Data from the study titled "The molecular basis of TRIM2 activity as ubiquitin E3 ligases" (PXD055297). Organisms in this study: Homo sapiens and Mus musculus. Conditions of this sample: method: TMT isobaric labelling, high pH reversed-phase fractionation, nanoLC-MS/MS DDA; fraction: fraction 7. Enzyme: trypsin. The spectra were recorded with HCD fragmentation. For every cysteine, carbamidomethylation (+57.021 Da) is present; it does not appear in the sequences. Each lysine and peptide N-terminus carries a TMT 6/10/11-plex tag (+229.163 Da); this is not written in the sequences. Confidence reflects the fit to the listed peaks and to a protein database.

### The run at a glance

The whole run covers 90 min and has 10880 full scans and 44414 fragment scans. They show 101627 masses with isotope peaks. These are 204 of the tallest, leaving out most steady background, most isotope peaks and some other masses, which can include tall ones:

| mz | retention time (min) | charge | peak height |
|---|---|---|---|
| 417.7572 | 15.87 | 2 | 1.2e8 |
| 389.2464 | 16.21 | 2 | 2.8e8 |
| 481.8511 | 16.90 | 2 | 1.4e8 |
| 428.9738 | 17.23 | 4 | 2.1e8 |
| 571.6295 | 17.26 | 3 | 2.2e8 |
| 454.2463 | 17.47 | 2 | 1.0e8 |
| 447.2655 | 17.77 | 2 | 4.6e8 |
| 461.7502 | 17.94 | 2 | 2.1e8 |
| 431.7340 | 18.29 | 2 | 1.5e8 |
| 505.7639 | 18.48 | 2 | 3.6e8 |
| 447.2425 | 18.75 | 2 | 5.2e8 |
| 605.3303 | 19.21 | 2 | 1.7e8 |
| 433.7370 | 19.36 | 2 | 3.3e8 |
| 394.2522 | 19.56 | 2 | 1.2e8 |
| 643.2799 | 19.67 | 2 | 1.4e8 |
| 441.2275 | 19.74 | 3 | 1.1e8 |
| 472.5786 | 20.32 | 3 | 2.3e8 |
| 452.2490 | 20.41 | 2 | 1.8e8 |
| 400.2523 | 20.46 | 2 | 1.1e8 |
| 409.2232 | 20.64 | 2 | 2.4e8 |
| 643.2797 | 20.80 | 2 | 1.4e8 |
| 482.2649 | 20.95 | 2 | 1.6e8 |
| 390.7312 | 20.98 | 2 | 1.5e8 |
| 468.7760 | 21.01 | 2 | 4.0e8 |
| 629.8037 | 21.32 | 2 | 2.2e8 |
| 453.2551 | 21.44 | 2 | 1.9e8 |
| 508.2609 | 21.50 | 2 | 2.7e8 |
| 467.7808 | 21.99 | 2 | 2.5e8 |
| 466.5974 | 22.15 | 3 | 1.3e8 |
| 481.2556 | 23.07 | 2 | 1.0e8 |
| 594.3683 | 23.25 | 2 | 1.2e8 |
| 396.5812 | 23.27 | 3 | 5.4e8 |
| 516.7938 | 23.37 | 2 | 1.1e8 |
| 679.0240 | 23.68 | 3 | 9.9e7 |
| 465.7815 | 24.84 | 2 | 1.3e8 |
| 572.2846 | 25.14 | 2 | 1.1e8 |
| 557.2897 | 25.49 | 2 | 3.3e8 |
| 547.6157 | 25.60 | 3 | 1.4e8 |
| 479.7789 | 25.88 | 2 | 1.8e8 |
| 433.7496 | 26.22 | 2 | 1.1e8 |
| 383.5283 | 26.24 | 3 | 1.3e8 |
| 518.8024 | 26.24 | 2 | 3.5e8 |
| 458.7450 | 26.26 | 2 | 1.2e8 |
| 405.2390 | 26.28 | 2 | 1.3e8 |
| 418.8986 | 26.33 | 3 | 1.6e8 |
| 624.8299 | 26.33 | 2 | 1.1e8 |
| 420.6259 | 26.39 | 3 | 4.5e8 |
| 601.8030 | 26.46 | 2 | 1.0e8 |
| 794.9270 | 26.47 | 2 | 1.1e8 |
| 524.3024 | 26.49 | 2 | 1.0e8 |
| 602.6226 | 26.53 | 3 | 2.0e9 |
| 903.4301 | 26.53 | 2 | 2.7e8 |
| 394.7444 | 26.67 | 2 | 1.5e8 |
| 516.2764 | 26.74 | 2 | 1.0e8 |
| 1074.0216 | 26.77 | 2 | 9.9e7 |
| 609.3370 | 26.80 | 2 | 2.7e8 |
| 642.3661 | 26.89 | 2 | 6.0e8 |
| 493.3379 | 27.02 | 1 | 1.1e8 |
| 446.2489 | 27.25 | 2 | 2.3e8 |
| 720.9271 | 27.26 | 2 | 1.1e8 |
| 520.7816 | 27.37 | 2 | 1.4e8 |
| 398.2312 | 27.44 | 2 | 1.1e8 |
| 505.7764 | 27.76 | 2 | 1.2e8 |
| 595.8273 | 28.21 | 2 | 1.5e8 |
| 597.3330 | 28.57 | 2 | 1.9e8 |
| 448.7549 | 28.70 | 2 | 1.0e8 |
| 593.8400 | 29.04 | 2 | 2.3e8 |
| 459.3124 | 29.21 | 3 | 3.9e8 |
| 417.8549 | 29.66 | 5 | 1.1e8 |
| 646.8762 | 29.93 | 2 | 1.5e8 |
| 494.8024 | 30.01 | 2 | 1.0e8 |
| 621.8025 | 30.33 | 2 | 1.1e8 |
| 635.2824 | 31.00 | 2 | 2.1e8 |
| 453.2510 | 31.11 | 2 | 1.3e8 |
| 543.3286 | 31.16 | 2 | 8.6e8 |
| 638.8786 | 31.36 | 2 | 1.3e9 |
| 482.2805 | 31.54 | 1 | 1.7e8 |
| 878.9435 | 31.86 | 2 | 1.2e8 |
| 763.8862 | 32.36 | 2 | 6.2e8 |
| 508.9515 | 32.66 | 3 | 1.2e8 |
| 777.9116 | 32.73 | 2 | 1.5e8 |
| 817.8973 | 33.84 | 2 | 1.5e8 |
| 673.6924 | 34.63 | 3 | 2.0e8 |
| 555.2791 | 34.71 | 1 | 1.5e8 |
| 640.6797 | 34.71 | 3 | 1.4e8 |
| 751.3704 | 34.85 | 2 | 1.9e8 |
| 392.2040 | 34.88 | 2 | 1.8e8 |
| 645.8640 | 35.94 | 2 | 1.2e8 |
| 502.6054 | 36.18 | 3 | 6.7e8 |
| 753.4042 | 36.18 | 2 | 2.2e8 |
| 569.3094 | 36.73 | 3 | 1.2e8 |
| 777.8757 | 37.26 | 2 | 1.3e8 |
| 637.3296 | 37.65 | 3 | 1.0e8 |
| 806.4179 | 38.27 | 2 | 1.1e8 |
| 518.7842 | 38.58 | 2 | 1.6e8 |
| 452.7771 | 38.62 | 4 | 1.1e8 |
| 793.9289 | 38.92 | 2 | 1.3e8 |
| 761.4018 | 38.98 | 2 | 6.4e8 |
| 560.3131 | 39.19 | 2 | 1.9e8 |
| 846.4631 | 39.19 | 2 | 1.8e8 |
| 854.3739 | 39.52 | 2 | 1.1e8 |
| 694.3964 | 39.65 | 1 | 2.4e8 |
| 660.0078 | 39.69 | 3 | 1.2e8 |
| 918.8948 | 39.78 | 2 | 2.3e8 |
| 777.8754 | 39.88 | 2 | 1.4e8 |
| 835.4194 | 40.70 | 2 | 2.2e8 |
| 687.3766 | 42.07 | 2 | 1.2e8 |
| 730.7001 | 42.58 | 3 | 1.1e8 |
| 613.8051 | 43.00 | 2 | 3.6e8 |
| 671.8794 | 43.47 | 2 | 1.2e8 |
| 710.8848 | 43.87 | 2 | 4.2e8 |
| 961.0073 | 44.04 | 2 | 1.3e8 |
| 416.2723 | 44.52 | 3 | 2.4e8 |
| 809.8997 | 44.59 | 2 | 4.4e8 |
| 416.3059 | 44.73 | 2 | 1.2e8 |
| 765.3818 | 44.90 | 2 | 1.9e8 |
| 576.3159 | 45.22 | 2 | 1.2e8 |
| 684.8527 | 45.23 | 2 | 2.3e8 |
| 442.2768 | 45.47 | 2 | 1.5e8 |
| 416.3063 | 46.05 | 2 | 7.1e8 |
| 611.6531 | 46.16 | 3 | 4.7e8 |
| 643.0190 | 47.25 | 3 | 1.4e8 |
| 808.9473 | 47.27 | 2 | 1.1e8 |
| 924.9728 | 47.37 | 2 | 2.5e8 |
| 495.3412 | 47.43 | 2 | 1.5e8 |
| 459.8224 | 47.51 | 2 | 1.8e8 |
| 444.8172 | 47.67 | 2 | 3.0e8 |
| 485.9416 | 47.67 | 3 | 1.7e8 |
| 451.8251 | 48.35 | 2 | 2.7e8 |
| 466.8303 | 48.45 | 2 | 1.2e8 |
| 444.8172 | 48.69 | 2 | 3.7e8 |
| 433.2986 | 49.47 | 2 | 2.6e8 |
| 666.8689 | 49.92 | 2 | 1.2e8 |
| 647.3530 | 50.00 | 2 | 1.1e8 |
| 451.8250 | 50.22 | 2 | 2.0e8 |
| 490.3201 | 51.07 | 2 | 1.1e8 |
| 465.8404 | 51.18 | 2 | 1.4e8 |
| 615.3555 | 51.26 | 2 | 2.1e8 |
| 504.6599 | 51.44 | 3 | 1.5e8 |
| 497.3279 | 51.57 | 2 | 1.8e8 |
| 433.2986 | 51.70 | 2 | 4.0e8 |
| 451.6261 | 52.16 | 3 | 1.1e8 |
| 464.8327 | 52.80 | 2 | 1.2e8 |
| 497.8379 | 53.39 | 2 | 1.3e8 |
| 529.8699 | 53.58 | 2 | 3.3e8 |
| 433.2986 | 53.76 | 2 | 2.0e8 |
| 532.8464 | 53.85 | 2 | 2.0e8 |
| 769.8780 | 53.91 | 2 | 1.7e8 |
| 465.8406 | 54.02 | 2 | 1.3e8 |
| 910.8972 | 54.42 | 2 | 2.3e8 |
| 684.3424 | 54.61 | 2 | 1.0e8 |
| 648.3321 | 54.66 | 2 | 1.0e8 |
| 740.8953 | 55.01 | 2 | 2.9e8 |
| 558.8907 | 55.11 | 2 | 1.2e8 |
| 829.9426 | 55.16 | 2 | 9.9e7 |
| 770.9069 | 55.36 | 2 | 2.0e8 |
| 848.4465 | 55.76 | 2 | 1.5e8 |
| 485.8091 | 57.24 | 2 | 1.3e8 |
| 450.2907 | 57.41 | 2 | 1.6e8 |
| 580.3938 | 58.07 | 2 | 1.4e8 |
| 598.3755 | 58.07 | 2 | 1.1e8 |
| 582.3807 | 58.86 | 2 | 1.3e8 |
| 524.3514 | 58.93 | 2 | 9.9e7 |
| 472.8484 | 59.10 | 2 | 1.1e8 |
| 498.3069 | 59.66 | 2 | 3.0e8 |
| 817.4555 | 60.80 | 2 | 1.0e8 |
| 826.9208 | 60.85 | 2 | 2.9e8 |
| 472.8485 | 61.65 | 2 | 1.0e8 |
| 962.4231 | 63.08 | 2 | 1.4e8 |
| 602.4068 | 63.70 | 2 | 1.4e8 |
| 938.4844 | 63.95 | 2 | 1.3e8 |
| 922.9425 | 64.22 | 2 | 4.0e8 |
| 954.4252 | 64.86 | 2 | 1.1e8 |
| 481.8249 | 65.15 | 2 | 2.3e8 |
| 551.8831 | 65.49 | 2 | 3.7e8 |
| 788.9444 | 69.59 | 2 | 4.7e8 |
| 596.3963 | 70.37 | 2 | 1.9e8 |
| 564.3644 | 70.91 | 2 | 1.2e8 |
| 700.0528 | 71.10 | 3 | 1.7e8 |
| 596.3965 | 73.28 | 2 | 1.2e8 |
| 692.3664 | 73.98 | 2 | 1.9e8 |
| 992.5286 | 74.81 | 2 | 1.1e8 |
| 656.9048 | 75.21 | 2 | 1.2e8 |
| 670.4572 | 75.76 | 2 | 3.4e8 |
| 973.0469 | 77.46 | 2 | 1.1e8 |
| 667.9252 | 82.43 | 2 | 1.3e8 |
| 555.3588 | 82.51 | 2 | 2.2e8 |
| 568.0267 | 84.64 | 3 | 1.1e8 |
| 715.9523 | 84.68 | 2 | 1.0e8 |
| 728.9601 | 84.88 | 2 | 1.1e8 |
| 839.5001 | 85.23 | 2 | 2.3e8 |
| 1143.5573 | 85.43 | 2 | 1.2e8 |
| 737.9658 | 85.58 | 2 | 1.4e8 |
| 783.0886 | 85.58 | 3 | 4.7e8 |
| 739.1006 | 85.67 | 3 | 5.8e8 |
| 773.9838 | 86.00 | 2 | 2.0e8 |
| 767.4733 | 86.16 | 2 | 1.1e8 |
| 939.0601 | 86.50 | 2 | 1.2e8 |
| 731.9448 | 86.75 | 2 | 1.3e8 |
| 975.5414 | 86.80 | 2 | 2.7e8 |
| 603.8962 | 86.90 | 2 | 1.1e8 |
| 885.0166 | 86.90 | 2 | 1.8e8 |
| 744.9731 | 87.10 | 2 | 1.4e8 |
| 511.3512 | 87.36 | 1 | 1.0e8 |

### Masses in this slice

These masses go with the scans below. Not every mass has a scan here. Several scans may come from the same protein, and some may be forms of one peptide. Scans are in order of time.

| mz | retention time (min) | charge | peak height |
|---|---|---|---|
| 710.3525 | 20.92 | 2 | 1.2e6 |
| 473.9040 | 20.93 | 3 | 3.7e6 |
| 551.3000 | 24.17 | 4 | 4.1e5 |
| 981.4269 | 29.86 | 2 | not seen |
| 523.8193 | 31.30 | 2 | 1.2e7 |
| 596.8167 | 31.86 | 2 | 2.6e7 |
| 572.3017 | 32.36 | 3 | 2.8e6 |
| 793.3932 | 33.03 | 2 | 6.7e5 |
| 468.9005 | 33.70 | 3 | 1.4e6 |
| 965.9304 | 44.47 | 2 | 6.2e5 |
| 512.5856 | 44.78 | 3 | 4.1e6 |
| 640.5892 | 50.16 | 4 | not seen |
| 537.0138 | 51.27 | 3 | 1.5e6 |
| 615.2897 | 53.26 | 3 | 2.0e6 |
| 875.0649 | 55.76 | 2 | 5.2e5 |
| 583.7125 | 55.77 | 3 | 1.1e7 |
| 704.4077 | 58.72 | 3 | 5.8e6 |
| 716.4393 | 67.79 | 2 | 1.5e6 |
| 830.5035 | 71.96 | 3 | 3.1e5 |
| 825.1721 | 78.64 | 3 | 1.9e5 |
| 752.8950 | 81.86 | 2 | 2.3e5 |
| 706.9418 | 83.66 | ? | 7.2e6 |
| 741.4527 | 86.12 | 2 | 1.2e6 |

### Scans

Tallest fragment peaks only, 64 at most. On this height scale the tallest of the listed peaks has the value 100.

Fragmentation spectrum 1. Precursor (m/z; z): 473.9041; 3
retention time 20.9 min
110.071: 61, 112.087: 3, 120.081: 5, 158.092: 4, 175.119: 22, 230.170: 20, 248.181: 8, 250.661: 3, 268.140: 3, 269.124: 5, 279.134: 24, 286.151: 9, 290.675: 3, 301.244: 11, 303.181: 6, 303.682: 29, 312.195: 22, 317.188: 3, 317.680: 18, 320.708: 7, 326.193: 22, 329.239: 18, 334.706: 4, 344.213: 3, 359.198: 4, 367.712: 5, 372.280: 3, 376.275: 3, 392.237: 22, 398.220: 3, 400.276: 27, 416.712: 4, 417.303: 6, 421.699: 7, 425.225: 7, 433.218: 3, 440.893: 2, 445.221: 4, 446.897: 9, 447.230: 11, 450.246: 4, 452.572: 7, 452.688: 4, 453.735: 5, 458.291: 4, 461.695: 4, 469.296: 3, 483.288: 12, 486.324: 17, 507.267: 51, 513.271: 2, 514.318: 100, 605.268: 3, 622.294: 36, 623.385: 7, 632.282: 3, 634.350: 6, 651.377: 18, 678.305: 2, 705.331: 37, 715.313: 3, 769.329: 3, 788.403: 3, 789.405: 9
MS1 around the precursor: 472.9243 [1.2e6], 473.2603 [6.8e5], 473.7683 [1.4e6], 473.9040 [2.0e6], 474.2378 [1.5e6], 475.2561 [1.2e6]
Top candidate: VANHM[+15.9949]DGFQR
Estimated confidence: 0.99
Source protein: Phosphatidylinositol-3-phosphatase SAC1 (Sacm1l, Q9EP69)
Marked peaks: {"immonium H": 110.071, "immonium R-17": 112.087, "immonium F": 120.081, "y1-17": 158.092, "y1": 175.119, "whole tag": 230.170, "y2-17": 286.151, "a1": 301.244, "y2": 303.181, "b4-18^2": 317.188, "b4-17^2": 317.680, "b4^2": 326.193, "b1": 329.239, "a2": 372.280, "b2": 400.276, "y3-17": 433.218, "y3": 450.246, "prec-64^3": 452.572, "a3": 486.324, "y4": 507.267, "b3": 514.318, "y5-17": 605.268, "y5": 622.294, "a4": 623.385, "b4-17": 634.350, "b4": 651.377, "y6-64": 705.331, "y6": 769.329}

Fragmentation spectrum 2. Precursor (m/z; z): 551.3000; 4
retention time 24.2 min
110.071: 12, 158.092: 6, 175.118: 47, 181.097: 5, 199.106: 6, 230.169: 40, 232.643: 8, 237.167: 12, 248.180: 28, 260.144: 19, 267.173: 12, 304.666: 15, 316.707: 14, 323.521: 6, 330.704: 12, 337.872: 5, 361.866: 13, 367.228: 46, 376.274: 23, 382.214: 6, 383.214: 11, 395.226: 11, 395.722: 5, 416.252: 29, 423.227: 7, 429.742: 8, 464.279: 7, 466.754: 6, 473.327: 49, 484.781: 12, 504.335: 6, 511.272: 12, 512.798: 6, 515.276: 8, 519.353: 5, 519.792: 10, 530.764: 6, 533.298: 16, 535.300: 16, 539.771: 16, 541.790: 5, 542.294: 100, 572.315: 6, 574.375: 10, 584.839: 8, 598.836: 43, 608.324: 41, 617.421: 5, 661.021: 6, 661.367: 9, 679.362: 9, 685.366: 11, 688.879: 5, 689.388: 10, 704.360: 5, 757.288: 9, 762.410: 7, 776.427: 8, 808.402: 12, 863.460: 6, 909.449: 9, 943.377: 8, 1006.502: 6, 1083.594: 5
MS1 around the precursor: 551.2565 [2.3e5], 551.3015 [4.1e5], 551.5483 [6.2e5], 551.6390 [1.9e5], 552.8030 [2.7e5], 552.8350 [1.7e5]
Top candidate: KEDHDLPTEAPQAHR
Estimated confidence: 0.90
Source protein: Autism susceptibility gene 2 protein homolog (Auts2, A0A087WPF7)
Marked peaks: {"immonium H": 110.071, "y1-17": 158.092, "y1": 175.118, "PT-18 internal": 181.097, "PT internal": 199.106, "whole tag": 230.169, "y5^2": 304.666, "b4^3": 323.521, "b5^3": 361.866, "y3": 383.214, "b3^2": 416.252, "b4^2": 484.781, "y4": 511.272, "b5^2": 542.294, "b6^2": 598.836, "y5": 608.324, "y6": 679.362, "b8-18^2": 688.879, "b9^2": 762.410, "y7": 808.402, "y8": 909.449, "y9": 1006.502}

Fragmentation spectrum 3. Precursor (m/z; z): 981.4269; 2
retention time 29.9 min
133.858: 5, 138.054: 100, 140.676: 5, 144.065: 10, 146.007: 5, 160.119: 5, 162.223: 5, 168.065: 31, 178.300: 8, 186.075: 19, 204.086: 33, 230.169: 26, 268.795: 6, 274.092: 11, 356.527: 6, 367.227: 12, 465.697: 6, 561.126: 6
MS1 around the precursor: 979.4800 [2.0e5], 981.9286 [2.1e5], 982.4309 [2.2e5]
Top candidate: unassigned

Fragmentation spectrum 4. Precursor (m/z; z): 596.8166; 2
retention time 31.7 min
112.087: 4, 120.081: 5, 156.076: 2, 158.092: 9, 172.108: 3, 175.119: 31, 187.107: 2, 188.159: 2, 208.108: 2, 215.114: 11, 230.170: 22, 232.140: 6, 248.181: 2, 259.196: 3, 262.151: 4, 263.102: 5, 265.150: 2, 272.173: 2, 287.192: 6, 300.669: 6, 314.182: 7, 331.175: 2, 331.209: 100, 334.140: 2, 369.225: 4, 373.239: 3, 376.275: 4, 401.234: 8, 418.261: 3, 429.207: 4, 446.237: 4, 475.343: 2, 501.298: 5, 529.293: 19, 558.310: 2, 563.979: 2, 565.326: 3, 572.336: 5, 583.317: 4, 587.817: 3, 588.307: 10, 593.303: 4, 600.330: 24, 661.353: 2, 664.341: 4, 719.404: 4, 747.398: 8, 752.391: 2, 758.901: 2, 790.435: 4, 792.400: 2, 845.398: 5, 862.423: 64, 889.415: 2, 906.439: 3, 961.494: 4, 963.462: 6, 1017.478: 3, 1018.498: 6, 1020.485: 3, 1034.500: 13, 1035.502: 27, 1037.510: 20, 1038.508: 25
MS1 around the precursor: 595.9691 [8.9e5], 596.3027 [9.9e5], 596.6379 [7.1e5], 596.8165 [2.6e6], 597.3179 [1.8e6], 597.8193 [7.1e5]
Top candidate: GNQAFDVGR
Estimated confidence: 0.99
Source protein: Cation-independent mannose-6-phosphate receptor (Igf2r, Q07113)
Marked peaks: {"immonium R-17": 112.087, "immonium F": 120.081, "y1-17": 158.092, "y1": 175.119, "y2-17": 215.114, "whole tag": 230.170, "y2": 232.140, "a1": 259.196, "FD internal": 263.102, "b1": 287.192, "y3-17": 314.182, "y3": 331.209, "AFD internal": 334.140, "a2": 373.239, "b2": 401.234, "y4-17": 429.207, "y4": 446.237, "a3": 501.298, "b3": 529.293, "a4": 572.336, "prec-18^2": 587.817, "prec-17^2": 588.307, "y5": 593.303, "b4": 600.330, "y6": 664.341, "a5": 719.404, "b5": 747.398, "y7": 792.400, "b6-17": 845.398, "b6": 862.423, "y8-17": 889.415, "y8": 906.439, "b7": 961.494}

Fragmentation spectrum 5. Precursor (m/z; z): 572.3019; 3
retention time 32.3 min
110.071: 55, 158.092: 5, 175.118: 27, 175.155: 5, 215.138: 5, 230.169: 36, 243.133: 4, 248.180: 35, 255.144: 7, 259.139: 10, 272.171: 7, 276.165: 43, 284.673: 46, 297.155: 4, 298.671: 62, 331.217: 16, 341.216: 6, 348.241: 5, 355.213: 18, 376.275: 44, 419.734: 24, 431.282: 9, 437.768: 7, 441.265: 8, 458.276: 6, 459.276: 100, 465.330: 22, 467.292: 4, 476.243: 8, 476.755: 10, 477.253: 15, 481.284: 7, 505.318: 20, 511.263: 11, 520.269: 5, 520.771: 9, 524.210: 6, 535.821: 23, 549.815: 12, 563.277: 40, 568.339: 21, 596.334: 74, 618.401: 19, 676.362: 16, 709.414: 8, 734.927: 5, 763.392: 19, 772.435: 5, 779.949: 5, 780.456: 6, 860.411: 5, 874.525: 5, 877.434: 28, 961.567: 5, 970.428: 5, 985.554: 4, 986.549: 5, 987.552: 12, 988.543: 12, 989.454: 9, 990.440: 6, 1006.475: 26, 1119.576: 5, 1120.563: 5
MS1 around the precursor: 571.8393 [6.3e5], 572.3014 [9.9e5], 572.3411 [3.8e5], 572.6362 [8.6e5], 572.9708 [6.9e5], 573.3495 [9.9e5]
Top candidate: TQHLENSLSAETR
Estimated confidence: 0.99
Source protein: Macoilin (Maco1, Q7TQE6)
Marked peaks: {"immonium H": 110.071, "y1-17": 158.092, "y1": 175.118, "LE-28 internal": 215.138, "whole tag": 230.169, "LE internal": 243.133, "y2-17": 259.139, "y2": 276.165, "b3^2": 298.671, "b1": 331.217, "b4^2": 355.213, "b5^2": 419.734, "a2": 431.282, "b2-18": 441.265, "b2": 459.276, "y4": 476.243, "b6^2": 476.755, "b7-18^2": 511.263, "b7^2": 520.269, "y5": 563.277, "a3": 568.339, "b3": 596.334, "y6": 676.362, "b4": 709.414, "y7": 763.392, "y8-17": 860.411, "y8": 877.434, "y9-17": 989.454, "y9": 1006.475}

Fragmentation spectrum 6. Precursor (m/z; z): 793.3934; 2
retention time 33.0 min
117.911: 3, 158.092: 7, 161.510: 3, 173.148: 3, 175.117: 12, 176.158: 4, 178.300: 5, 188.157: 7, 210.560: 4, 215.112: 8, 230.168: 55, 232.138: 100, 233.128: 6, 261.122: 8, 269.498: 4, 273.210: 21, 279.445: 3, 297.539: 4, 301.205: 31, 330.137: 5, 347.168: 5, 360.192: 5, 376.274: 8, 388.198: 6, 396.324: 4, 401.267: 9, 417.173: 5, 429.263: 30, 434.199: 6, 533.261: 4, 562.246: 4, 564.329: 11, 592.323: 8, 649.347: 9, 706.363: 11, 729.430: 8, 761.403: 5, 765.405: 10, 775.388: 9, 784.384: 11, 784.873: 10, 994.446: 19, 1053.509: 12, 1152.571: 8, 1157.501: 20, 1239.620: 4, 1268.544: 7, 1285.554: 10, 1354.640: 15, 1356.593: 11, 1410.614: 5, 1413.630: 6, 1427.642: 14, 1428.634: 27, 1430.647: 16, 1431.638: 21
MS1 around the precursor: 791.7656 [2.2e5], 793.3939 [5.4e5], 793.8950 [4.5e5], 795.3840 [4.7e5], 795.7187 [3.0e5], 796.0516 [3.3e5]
Top candidate: AQYGGSPYVSDGR
Estimated confidence: 0.99
Source protein: Cation-independent mannose-6-phosphate receptor (Igf2r, Q07113)
Marked peaks: {"y1-17": 158.092, "y1": 175.117, "y2-17": 215.112, "whole tag": 230.168, "y2": 232.138, "PY-28 internal": 233.128, "PY internal": 261.122, "a1": 273.210, "b1": 301.205, "y3-17": 330.137, "y3": 347.168, "a2": 401.267, "y4-17": 417.173, "b2": 429.263, "y4": 434.199, "y5": 533.261, "PYVSD internal": 562.246, "a3": 564.329, "b3": 592.323, "b4": 649.347, "b5": 706.363, "b6-18": 775.388, "prec-18^2": 784.384, "prec-17^2": 784.873, "y10": 994.446, "b8": 1053.509, "b9": 1152.571, "y11": 1157.501, "b10": 1239.620, "y12-17": 1268.544, "y12": 1285.554, "b11": 1354.640}

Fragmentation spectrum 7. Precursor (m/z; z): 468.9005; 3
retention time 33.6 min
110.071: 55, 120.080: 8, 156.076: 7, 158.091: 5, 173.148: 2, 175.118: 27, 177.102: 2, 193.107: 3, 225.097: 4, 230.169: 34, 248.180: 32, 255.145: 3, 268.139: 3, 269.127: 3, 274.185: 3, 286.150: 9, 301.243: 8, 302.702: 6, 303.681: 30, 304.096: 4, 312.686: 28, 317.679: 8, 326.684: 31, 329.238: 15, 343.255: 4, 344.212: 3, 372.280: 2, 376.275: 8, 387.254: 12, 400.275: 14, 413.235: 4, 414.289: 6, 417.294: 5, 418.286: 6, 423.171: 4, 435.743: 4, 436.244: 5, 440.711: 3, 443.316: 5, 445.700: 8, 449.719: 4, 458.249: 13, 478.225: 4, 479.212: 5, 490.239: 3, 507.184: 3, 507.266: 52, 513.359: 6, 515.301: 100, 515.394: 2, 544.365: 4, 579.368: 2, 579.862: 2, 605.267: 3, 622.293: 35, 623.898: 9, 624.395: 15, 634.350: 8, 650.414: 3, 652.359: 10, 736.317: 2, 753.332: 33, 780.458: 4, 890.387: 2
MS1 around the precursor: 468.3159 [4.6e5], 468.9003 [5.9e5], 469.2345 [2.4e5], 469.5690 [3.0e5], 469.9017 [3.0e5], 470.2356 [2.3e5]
Relative to scan 1, this peptide measures about 15.01 Da lighter. Recurring here: that scan's b1, b2, y1, y4 and y5.
Top candidate: VAN[+0.9840]HMDGFQR
Estimated confidence: 0.99
Source protein: Phosphatidylinositol-3-phosphatase SAC1 (Sacm1l, Q9EP69)
Marked peaks: {"immonium H": 110.071, "immonium F": 120.080, "y1-17": 158.091, "y1": 175.118, "whole tag": 230.169, "y2-17": 286.150, "a1": 301.243, "MDG internal": 304.096, "b4-18^2": 317.679, "b4^2": 326.684, "b1": 329.238, "a2": 372.280, "b2": 400.275, "b6-18^2": 440.711, "y7^2": 445.700, "b6^2": 449.719, "b7^2": 478.225, "y4-17": 490.239, "y4": 507.266, "b3": 515.301, "y5-17": 605.267, "y5": 622.293, "b4-18": 634.350, "b4": 652.359, "y6": 753.332, "y7": 890.387}

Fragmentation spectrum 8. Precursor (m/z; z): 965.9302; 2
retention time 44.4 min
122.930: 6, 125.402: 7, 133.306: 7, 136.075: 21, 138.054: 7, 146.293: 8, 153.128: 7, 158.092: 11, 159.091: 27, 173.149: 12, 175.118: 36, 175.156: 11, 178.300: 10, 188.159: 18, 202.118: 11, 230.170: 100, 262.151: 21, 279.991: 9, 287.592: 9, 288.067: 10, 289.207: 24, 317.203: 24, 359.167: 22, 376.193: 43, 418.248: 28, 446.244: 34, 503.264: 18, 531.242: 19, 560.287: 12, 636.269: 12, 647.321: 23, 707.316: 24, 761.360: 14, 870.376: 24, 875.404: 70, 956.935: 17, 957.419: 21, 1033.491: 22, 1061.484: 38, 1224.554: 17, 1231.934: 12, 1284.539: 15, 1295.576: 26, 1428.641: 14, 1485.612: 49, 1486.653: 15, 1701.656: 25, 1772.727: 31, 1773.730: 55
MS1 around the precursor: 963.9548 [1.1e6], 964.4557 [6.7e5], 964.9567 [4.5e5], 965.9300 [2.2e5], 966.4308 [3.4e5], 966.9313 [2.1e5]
Top candidate: SEGGSGGNWYAMENSR
Estimated confidence: 0.99
Source protein: Cation-independent mannose-6-phosphate receptor (Igf2r, Q07113)
Marked peaks: {"immonium Y": 136.075, "y1-17": 158.092, "immonium W": 159.091, "y1": 175.118, "whole tag": 230.170, "y2": 262.151, "a1": 289.207, "b1": 317.203, "y3-17": 359.167, "y3": 376.193, "a2": 418.248, "b2": 446.244, "b3": 503.264, "b4": 560.287, "y5": 636.269, "b5": 647.321, "y6": 707.316, "b7": 761.360, "y7": 870.376, "b8": 875.404, "prec-18^2": 956.935, "prec-17^2": 957.419, "a9": 1033.491, "b9": 1061.484, "b10": 1224.554, "y11": 1284.539, "b11": 1295.576, "y14": 1485.612}

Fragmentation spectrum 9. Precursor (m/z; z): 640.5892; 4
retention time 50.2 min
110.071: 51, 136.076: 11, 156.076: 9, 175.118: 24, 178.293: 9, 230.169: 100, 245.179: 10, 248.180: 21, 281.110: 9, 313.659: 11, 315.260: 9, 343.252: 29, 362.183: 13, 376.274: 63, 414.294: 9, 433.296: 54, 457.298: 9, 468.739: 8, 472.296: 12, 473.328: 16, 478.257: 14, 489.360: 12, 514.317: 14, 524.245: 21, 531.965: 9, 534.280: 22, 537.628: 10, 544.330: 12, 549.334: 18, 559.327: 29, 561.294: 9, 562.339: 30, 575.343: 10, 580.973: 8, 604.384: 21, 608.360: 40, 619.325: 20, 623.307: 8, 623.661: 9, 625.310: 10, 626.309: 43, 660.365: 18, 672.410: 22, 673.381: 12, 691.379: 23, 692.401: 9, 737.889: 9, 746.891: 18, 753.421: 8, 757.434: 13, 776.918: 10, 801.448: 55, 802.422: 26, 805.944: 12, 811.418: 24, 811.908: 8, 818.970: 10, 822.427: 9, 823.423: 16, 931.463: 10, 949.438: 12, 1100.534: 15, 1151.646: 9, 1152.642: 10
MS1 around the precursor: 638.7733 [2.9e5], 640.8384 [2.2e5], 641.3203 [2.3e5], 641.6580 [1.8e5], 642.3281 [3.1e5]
Top candidate: IESLEHEKADEEEEGK
Estimated confidence: 0.99
Source protein: Protein phosphatase 1 regulatory subunit 12A (Ppp1r12a, Q9DBR7)
Marked peaks: {"immonium H": 110.071, "whole tag": 230.169, "a1": 315.260, "b1": 343.252, "y1": 376.274, "y2": 433.296, "b2": 472.296, "b7^2": 534.280, "b10^3": 537.628, "y3-18": 544.330, "b3": 559.327, "y3": 562.339, "b12^3": 623.661, "b4": 672.410, "y4": 691.379, "y9-18^2": 737.889, "y9^2": 746.891, "b5": 801.448, "y5-18": 802.422, "b10^2": 805.944, "y10^2": 811.418, "y6-18": 931.463, "y15-17^2": 1100.534}

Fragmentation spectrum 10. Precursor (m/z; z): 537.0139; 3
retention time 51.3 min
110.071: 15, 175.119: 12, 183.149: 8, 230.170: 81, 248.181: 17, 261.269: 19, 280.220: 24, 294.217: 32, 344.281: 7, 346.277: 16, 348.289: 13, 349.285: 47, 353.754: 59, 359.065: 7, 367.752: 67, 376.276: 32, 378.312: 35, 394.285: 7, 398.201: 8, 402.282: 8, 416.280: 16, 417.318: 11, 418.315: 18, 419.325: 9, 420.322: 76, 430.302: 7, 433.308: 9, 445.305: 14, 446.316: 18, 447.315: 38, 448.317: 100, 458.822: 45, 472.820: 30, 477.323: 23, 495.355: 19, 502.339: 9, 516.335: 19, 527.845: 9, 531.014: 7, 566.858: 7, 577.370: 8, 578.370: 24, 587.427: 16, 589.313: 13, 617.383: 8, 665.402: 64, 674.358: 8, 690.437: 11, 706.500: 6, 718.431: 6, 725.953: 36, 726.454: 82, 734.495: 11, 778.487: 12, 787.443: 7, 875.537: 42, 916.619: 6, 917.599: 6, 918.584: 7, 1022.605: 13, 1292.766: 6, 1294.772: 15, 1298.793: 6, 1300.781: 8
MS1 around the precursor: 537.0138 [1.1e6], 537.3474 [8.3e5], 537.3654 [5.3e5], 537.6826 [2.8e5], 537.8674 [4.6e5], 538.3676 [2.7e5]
Top candidate: KFPISTTK
Estimated confidence: 0.99
Source protein: Protein phosphatase 1 regulatory subunit 12A (Ppp1r12a, Q9DBR7)
Marked peaks: {"whole tag": 230.170, "b1^2": 294.217, "b2^2": 367.752, "y1": 376.276, "b3^2": 416.280, "b4^2": 472.820, "y2": 477.323, "b5^2": 516.335, "prec-18^3": 531.014, "b6^2": 566.858, "y3": 578.370, "b1": 587.427, "b7^2": 617.383, "y4": 665.402, "a2": 706.500, "b2": 734.495, "y5": 778.487, "y6": 875.537, "y7": 1022.605}

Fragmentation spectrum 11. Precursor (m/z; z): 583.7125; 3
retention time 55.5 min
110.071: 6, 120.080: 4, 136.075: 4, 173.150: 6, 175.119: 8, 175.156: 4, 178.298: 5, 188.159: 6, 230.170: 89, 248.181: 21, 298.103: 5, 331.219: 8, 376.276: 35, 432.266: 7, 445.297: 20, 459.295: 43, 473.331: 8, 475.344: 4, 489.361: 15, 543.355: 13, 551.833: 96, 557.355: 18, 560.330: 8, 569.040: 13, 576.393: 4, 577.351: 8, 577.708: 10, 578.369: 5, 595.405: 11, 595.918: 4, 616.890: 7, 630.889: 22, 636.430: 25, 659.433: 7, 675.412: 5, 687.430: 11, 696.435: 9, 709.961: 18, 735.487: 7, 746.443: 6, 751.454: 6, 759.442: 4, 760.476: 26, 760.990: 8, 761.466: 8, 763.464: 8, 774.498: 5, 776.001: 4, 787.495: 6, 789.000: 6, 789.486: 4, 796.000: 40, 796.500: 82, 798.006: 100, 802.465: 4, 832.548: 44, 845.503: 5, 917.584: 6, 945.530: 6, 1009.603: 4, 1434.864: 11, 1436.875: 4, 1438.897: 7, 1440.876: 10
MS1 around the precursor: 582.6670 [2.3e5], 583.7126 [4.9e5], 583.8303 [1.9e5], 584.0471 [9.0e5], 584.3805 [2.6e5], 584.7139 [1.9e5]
Top candidate: TTQKPVFLK
Estimated confidence: 0.99
Source protein: Cation-independent mannose-6-phosphate receptor (Igf2r, Q07113)
Marked peaks: {"immonium F": 120.080, "whole tag": 230.170, "b1": 331.219, "y1": 376.276, "b2": 432.266, "b4^2": 459.295, "y2": 489.361, "b6^2": 557.355, "b3": 560.330, "prec-18^3": 577.708, "y6^2": 595.405, "b7^2": 630.889, "y3": 636.430, "y7^2": 659.433, "b8^2": 687.430, "y8^2": 709.961, "y5": 832.548, "b4": 917.584}

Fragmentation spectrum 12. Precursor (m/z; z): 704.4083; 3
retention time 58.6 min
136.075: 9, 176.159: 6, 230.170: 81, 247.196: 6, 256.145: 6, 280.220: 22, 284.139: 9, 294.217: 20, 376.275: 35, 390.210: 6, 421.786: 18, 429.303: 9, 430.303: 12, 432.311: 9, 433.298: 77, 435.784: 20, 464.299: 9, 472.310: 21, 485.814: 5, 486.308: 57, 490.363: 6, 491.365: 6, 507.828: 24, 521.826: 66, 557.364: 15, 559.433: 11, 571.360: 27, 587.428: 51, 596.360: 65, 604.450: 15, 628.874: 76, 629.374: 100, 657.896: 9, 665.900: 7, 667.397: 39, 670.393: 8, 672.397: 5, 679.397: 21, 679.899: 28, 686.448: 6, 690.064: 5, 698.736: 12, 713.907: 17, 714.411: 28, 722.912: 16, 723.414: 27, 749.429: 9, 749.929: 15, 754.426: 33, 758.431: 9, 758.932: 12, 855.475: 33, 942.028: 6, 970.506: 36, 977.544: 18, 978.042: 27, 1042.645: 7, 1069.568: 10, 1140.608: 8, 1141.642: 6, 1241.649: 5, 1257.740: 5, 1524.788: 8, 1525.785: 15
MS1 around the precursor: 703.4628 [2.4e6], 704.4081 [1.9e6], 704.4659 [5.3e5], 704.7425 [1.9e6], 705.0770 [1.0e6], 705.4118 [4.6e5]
Top candidate: KPWTAVDTSAYGK
Estimated confidence: 0.99
Source protein: Cation-independent mannose-6-phosphate receptor (Igf2r, Q07113)
Marked peaks: {"immonium Y": 136.075, "whole tag": 230.170, "PW-28 internal": 256.145, "PW internal": 284.139, "b1^2": 294.217, "y1": 376.275, "y2": 433.298, "b3^2": 435.784, "b4^2": 486.308, "b5^2": 521.826, "a1": 559.433, "b6^2": 571.360, "b1": 587.428, "y3": 596.360, "b7^2": 628.874, "b7^2 isotope": 629.374, "y4": 667.397, "b8-18^2": 670.393, "b8^2": 679.397, "b8^2 isotope": 679.899, "prec-17^3": 698.736, "b9-18^2": 713.907, "b9-18^2 isotope": 714.411, "b9^2": 722.912, "b9^2 isotope": 723.414, "b10-18^2": 749.429, "b10-18^2 isotope": 749.929, "y5": 754.426, "b10^2": 758.431, "b10^2 isotope": 758.932, "y6": 855.475, "y7": 970.506, "b5": 1042.645, "y8": 1069.568, "y9": 1140.608, "y10": 1241.649, "y12": 1524.788}

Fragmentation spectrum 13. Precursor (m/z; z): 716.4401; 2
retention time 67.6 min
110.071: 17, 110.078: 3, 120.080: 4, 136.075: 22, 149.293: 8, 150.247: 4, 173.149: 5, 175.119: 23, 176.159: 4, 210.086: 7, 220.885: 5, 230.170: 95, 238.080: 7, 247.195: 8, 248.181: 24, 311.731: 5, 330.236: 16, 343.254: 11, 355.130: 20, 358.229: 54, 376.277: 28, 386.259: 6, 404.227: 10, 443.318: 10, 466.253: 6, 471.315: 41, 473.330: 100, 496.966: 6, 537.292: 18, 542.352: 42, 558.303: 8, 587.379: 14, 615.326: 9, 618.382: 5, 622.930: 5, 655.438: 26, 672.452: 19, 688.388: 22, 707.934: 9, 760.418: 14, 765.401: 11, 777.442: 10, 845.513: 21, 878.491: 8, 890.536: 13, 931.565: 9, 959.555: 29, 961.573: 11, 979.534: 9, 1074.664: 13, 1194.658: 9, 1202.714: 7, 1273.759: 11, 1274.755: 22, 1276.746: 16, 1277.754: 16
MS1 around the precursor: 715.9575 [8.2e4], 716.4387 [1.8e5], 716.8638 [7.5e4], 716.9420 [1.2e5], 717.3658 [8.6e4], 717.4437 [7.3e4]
Top candidate: QLALW[+3.9949]NPK
Estimated confidence: 0.90
Source protein: Coronin-1C (Coro1c, Q9WUM4)
Marked peaks: {"whole tag": 230.170, "a1": 330.236, "b1": 358.229, "y1": 376.277, "a2": 443.318, "b2": 471.315, "y2": 473.330, "b3": 542.352, "y3": 587.379, "b4": 655.438, "prec-17^2": 707.934, "y4-17": 760.418, "y4": 777.442, "b5": 845.513, "y5": 890.536, "a6": 931.565, "b6": 959.555, "y6": 961.573, "y7": 1074.664}

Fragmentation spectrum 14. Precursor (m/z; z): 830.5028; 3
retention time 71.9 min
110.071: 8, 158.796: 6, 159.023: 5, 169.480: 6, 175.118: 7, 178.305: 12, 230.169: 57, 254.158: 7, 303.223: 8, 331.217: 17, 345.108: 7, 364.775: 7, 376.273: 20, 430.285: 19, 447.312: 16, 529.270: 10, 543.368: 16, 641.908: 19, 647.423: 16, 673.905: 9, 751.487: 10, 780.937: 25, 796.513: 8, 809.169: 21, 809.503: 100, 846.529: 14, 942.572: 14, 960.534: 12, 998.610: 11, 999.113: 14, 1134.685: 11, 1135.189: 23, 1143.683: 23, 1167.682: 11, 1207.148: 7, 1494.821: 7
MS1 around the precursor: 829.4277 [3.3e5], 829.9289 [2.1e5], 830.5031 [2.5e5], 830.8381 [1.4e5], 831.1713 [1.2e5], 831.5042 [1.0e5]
Top candidate: TVLM[+15.9949]VAEKPSLAQSIAK
Estimated confidence: 0.99
Source protein: DNA topoisomerase 3-beta-1 (Top3b, Q9Z321)
Marked peaks: {"whole tag": 230.169, "a1": 303.223, "b1": 331.217, "y1": 376.273, "b2": 430.285, "y2": 447.312, "b3": 543.368, "y4": 647.423, "b8^2": 673.905, "b6-64": 796.513, "prec-64^3": 809.169, "y6": 846.529, "y7-17": 942.572, "y9": 1143.683}

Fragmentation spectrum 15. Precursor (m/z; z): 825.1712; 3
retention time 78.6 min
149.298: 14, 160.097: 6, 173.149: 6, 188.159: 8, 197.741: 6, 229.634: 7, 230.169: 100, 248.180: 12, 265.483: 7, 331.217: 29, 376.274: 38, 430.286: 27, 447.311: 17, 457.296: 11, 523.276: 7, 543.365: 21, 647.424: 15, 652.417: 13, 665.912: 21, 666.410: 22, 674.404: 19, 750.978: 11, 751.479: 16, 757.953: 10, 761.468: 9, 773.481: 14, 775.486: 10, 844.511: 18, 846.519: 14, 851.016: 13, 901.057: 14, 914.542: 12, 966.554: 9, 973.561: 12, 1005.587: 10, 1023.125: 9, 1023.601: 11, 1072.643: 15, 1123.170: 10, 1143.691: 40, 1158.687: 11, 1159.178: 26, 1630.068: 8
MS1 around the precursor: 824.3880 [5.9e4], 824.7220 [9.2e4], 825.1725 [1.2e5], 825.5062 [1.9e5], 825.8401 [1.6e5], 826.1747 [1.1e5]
Relative to scan 14, the neutral mass is about 15.99 Da lighter. Shared peaks include that scan's b1, b2, b3, y1, y2, y4, y6 and y9. Moved by the same mass, divided by the ion's charge: scan 14's b8^2 to 665.912.
Top candidate: TVLMVAEKPSLAQSIAK
Estimated confidence: 0.99
Source protein: DNA topoisomerase 3-beta-1 (Top3b, Q9Z321)
Marked peaks: {"whole tag": 230.169, "b1": 331.217, "y1": 376.274, "b2": 430.286, "y2": 447.311, "b3": 543.365, "y4": 647.424, "b8^2": 665.912, "b8^2 isotope": 666.410, "b4": 674.404, "y10^2": 750.978, "y10^2 isotope": 751.479, "b10^2": 757.953, "b5": 773.481, "y5": 775.486, "b6": 844.511, "y6": 846.519, "y12^2": 851.016, "b7": 973.561, "b15-17^2": 1005.587, "y9": 1143.691}

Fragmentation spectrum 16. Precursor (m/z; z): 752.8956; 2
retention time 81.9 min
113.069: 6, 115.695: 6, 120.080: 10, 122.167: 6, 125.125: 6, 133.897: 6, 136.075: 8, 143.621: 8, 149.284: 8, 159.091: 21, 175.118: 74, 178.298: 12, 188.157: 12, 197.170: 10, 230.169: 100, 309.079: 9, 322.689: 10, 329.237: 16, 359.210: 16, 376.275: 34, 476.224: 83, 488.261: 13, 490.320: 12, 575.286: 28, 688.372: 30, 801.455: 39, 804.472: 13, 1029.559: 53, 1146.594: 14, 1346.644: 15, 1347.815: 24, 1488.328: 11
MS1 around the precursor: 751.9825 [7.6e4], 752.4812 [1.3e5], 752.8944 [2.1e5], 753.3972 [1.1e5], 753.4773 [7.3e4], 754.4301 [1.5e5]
Top candidate: EESLLLDWDR
Estimated confidence: 0.90
Source protein: DNA topoisomerase 3-beta-1 (Top3b, Q9Z321)
Marked peaks: {"immonium W": 159.091, "y1": 175.118, "whole tag": 230.169, "b1": 359.210, "y3": 476.224, "b2": 488.261, "b3": 575.286, "b4": 688.372, "b5": 801.455, "b7": 1029.559, "y9": 1146.594}

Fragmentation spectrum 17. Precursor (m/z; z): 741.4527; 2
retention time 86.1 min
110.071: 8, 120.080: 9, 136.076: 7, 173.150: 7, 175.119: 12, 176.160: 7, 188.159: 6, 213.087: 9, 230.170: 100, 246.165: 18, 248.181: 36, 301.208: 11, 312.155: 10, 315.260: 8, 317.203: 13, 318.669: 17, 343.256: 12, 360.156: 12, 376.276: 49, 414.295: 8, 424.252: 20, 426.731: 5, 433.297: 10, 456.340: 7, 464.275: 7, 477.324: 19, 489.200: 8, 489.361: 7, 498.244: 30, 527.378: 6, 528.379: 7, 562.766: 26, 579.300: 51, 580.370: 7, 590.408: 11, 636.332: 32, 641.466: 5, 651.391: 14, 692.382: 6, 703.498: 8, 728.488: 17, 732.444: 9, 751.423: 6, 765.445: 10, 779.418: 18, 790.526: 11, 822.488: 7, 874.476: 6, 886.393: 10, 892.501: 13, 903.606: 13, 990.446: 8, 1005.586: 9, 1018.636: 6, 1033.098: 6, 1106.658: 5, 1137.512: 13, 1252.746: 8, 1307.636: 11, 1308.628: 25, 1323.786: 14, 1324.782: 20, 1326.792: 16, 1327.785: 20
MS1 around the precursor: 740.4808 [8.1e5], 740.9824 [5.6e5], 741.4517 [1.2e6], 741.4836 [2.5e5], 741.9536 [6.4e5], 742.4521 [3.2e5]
Top candidate: SFDLSLLTK
Estimated confidence: 0.99
Source protein: Cation-independent mannose-6-phosphate receptor (Igf2r, Q07113)
Marked peaks: {"immonium F": 120.080, "whole tag": 230.170, "b1": 317.203, "y1": 376.276, "b2": 464.275, "y2": 477.324, "b3": 579.300, "y3": 590.408, "b4": 692.382, "y4": 703.498, "prec-18^2": 732.444, "a5": 751.423, "b5": 779.418, "y5": 790.526, "b6": 892.501, "y6": 903.606, "b7": 1005.586, "y7": 1018.636}

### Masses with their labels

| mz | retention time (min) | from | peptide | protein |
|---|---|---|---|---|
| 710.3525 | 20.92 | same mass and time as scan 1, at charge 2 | VANHM[+15.9949]DGFQR | Sacm1l |
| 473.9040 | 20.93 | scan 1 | VANHM[+15.9949]DGFQR | Sacm1l |
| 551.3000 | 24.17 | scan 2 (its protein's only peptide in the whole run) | KEDHDLPTEAPQAHR | Auts2 (rests on one peptide) |
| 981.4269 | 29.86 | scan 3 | unknown | - |
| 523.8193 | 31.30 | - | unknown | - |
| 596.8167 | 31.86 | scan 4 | GNQAFDVGR | Igf2r |
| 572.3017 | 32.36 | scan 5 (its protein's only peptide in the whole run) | TQHLENSLSAETR | Maco1 (rests on one peptide) |
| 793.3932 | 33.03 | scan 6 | AQYGGSPYVSDGR | Igf2r |
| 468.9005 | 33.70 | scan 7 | VAN[+0.9840]HMDGFQR | Sacm1l |
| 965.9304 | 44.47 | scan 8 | SEGGSGGNWYAMENSR | Igf2r |
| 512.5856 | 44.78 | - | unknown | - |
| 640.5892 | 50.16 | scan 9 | IESLEHEKADEEEEGK | Ppp1r12a |
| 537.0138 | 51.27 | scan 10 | KFPISTTK | Ppp1r12a |
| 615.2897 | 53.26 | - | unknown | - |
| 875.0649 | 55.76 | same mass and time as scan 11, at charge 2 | TTQKPVFLK | Igf2r |
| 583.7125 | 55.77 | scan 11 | TTQKPVFLK | Igf2r |
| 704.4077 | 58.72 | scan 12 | KPWTAVDTSAYGK | Igf2r |
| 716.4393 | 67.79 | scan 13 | QLALW[+3.9949]NPK | Coro1c |
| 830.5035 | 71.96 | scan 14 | TVLM[+15.9949]VAEKPSLAQSIAK | Top3b |
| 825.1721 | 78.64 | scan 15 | TVLMVAEKPSLAQSIAK | Top3b |
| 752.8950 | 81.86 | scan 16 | EESLLLDWDR | Top3b |
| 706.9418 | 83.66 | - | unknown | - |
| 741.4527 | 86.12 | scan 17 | SFDLSLLTK | Igf2r |

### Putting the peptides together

- Scans 4, 6, 8, 11, 12 and 17: 6 peptides of Cation-independent mannose-6-phosphate receptor (Igf2r, Q07113). These scans cover residues 234-242, 340-352, 631-639, 779-794, 1097-1109 and 1329-1337 of its 2483 residues.
- Scans 9 and 10: 2 peptides of Protein phosphatase 1 regulatory subunit 12A (Ppp1r12a, Q9DBR7). These scans cover residues 334-349 and 413-420 of its 1029 residues.
- Scans 14, 15 and 16: 2 peptides of DNA topoisomerase 3-beta-1 (Top3b, Q9Z321). These scans cover residues 3-19 and 252-261 of its 862 residues.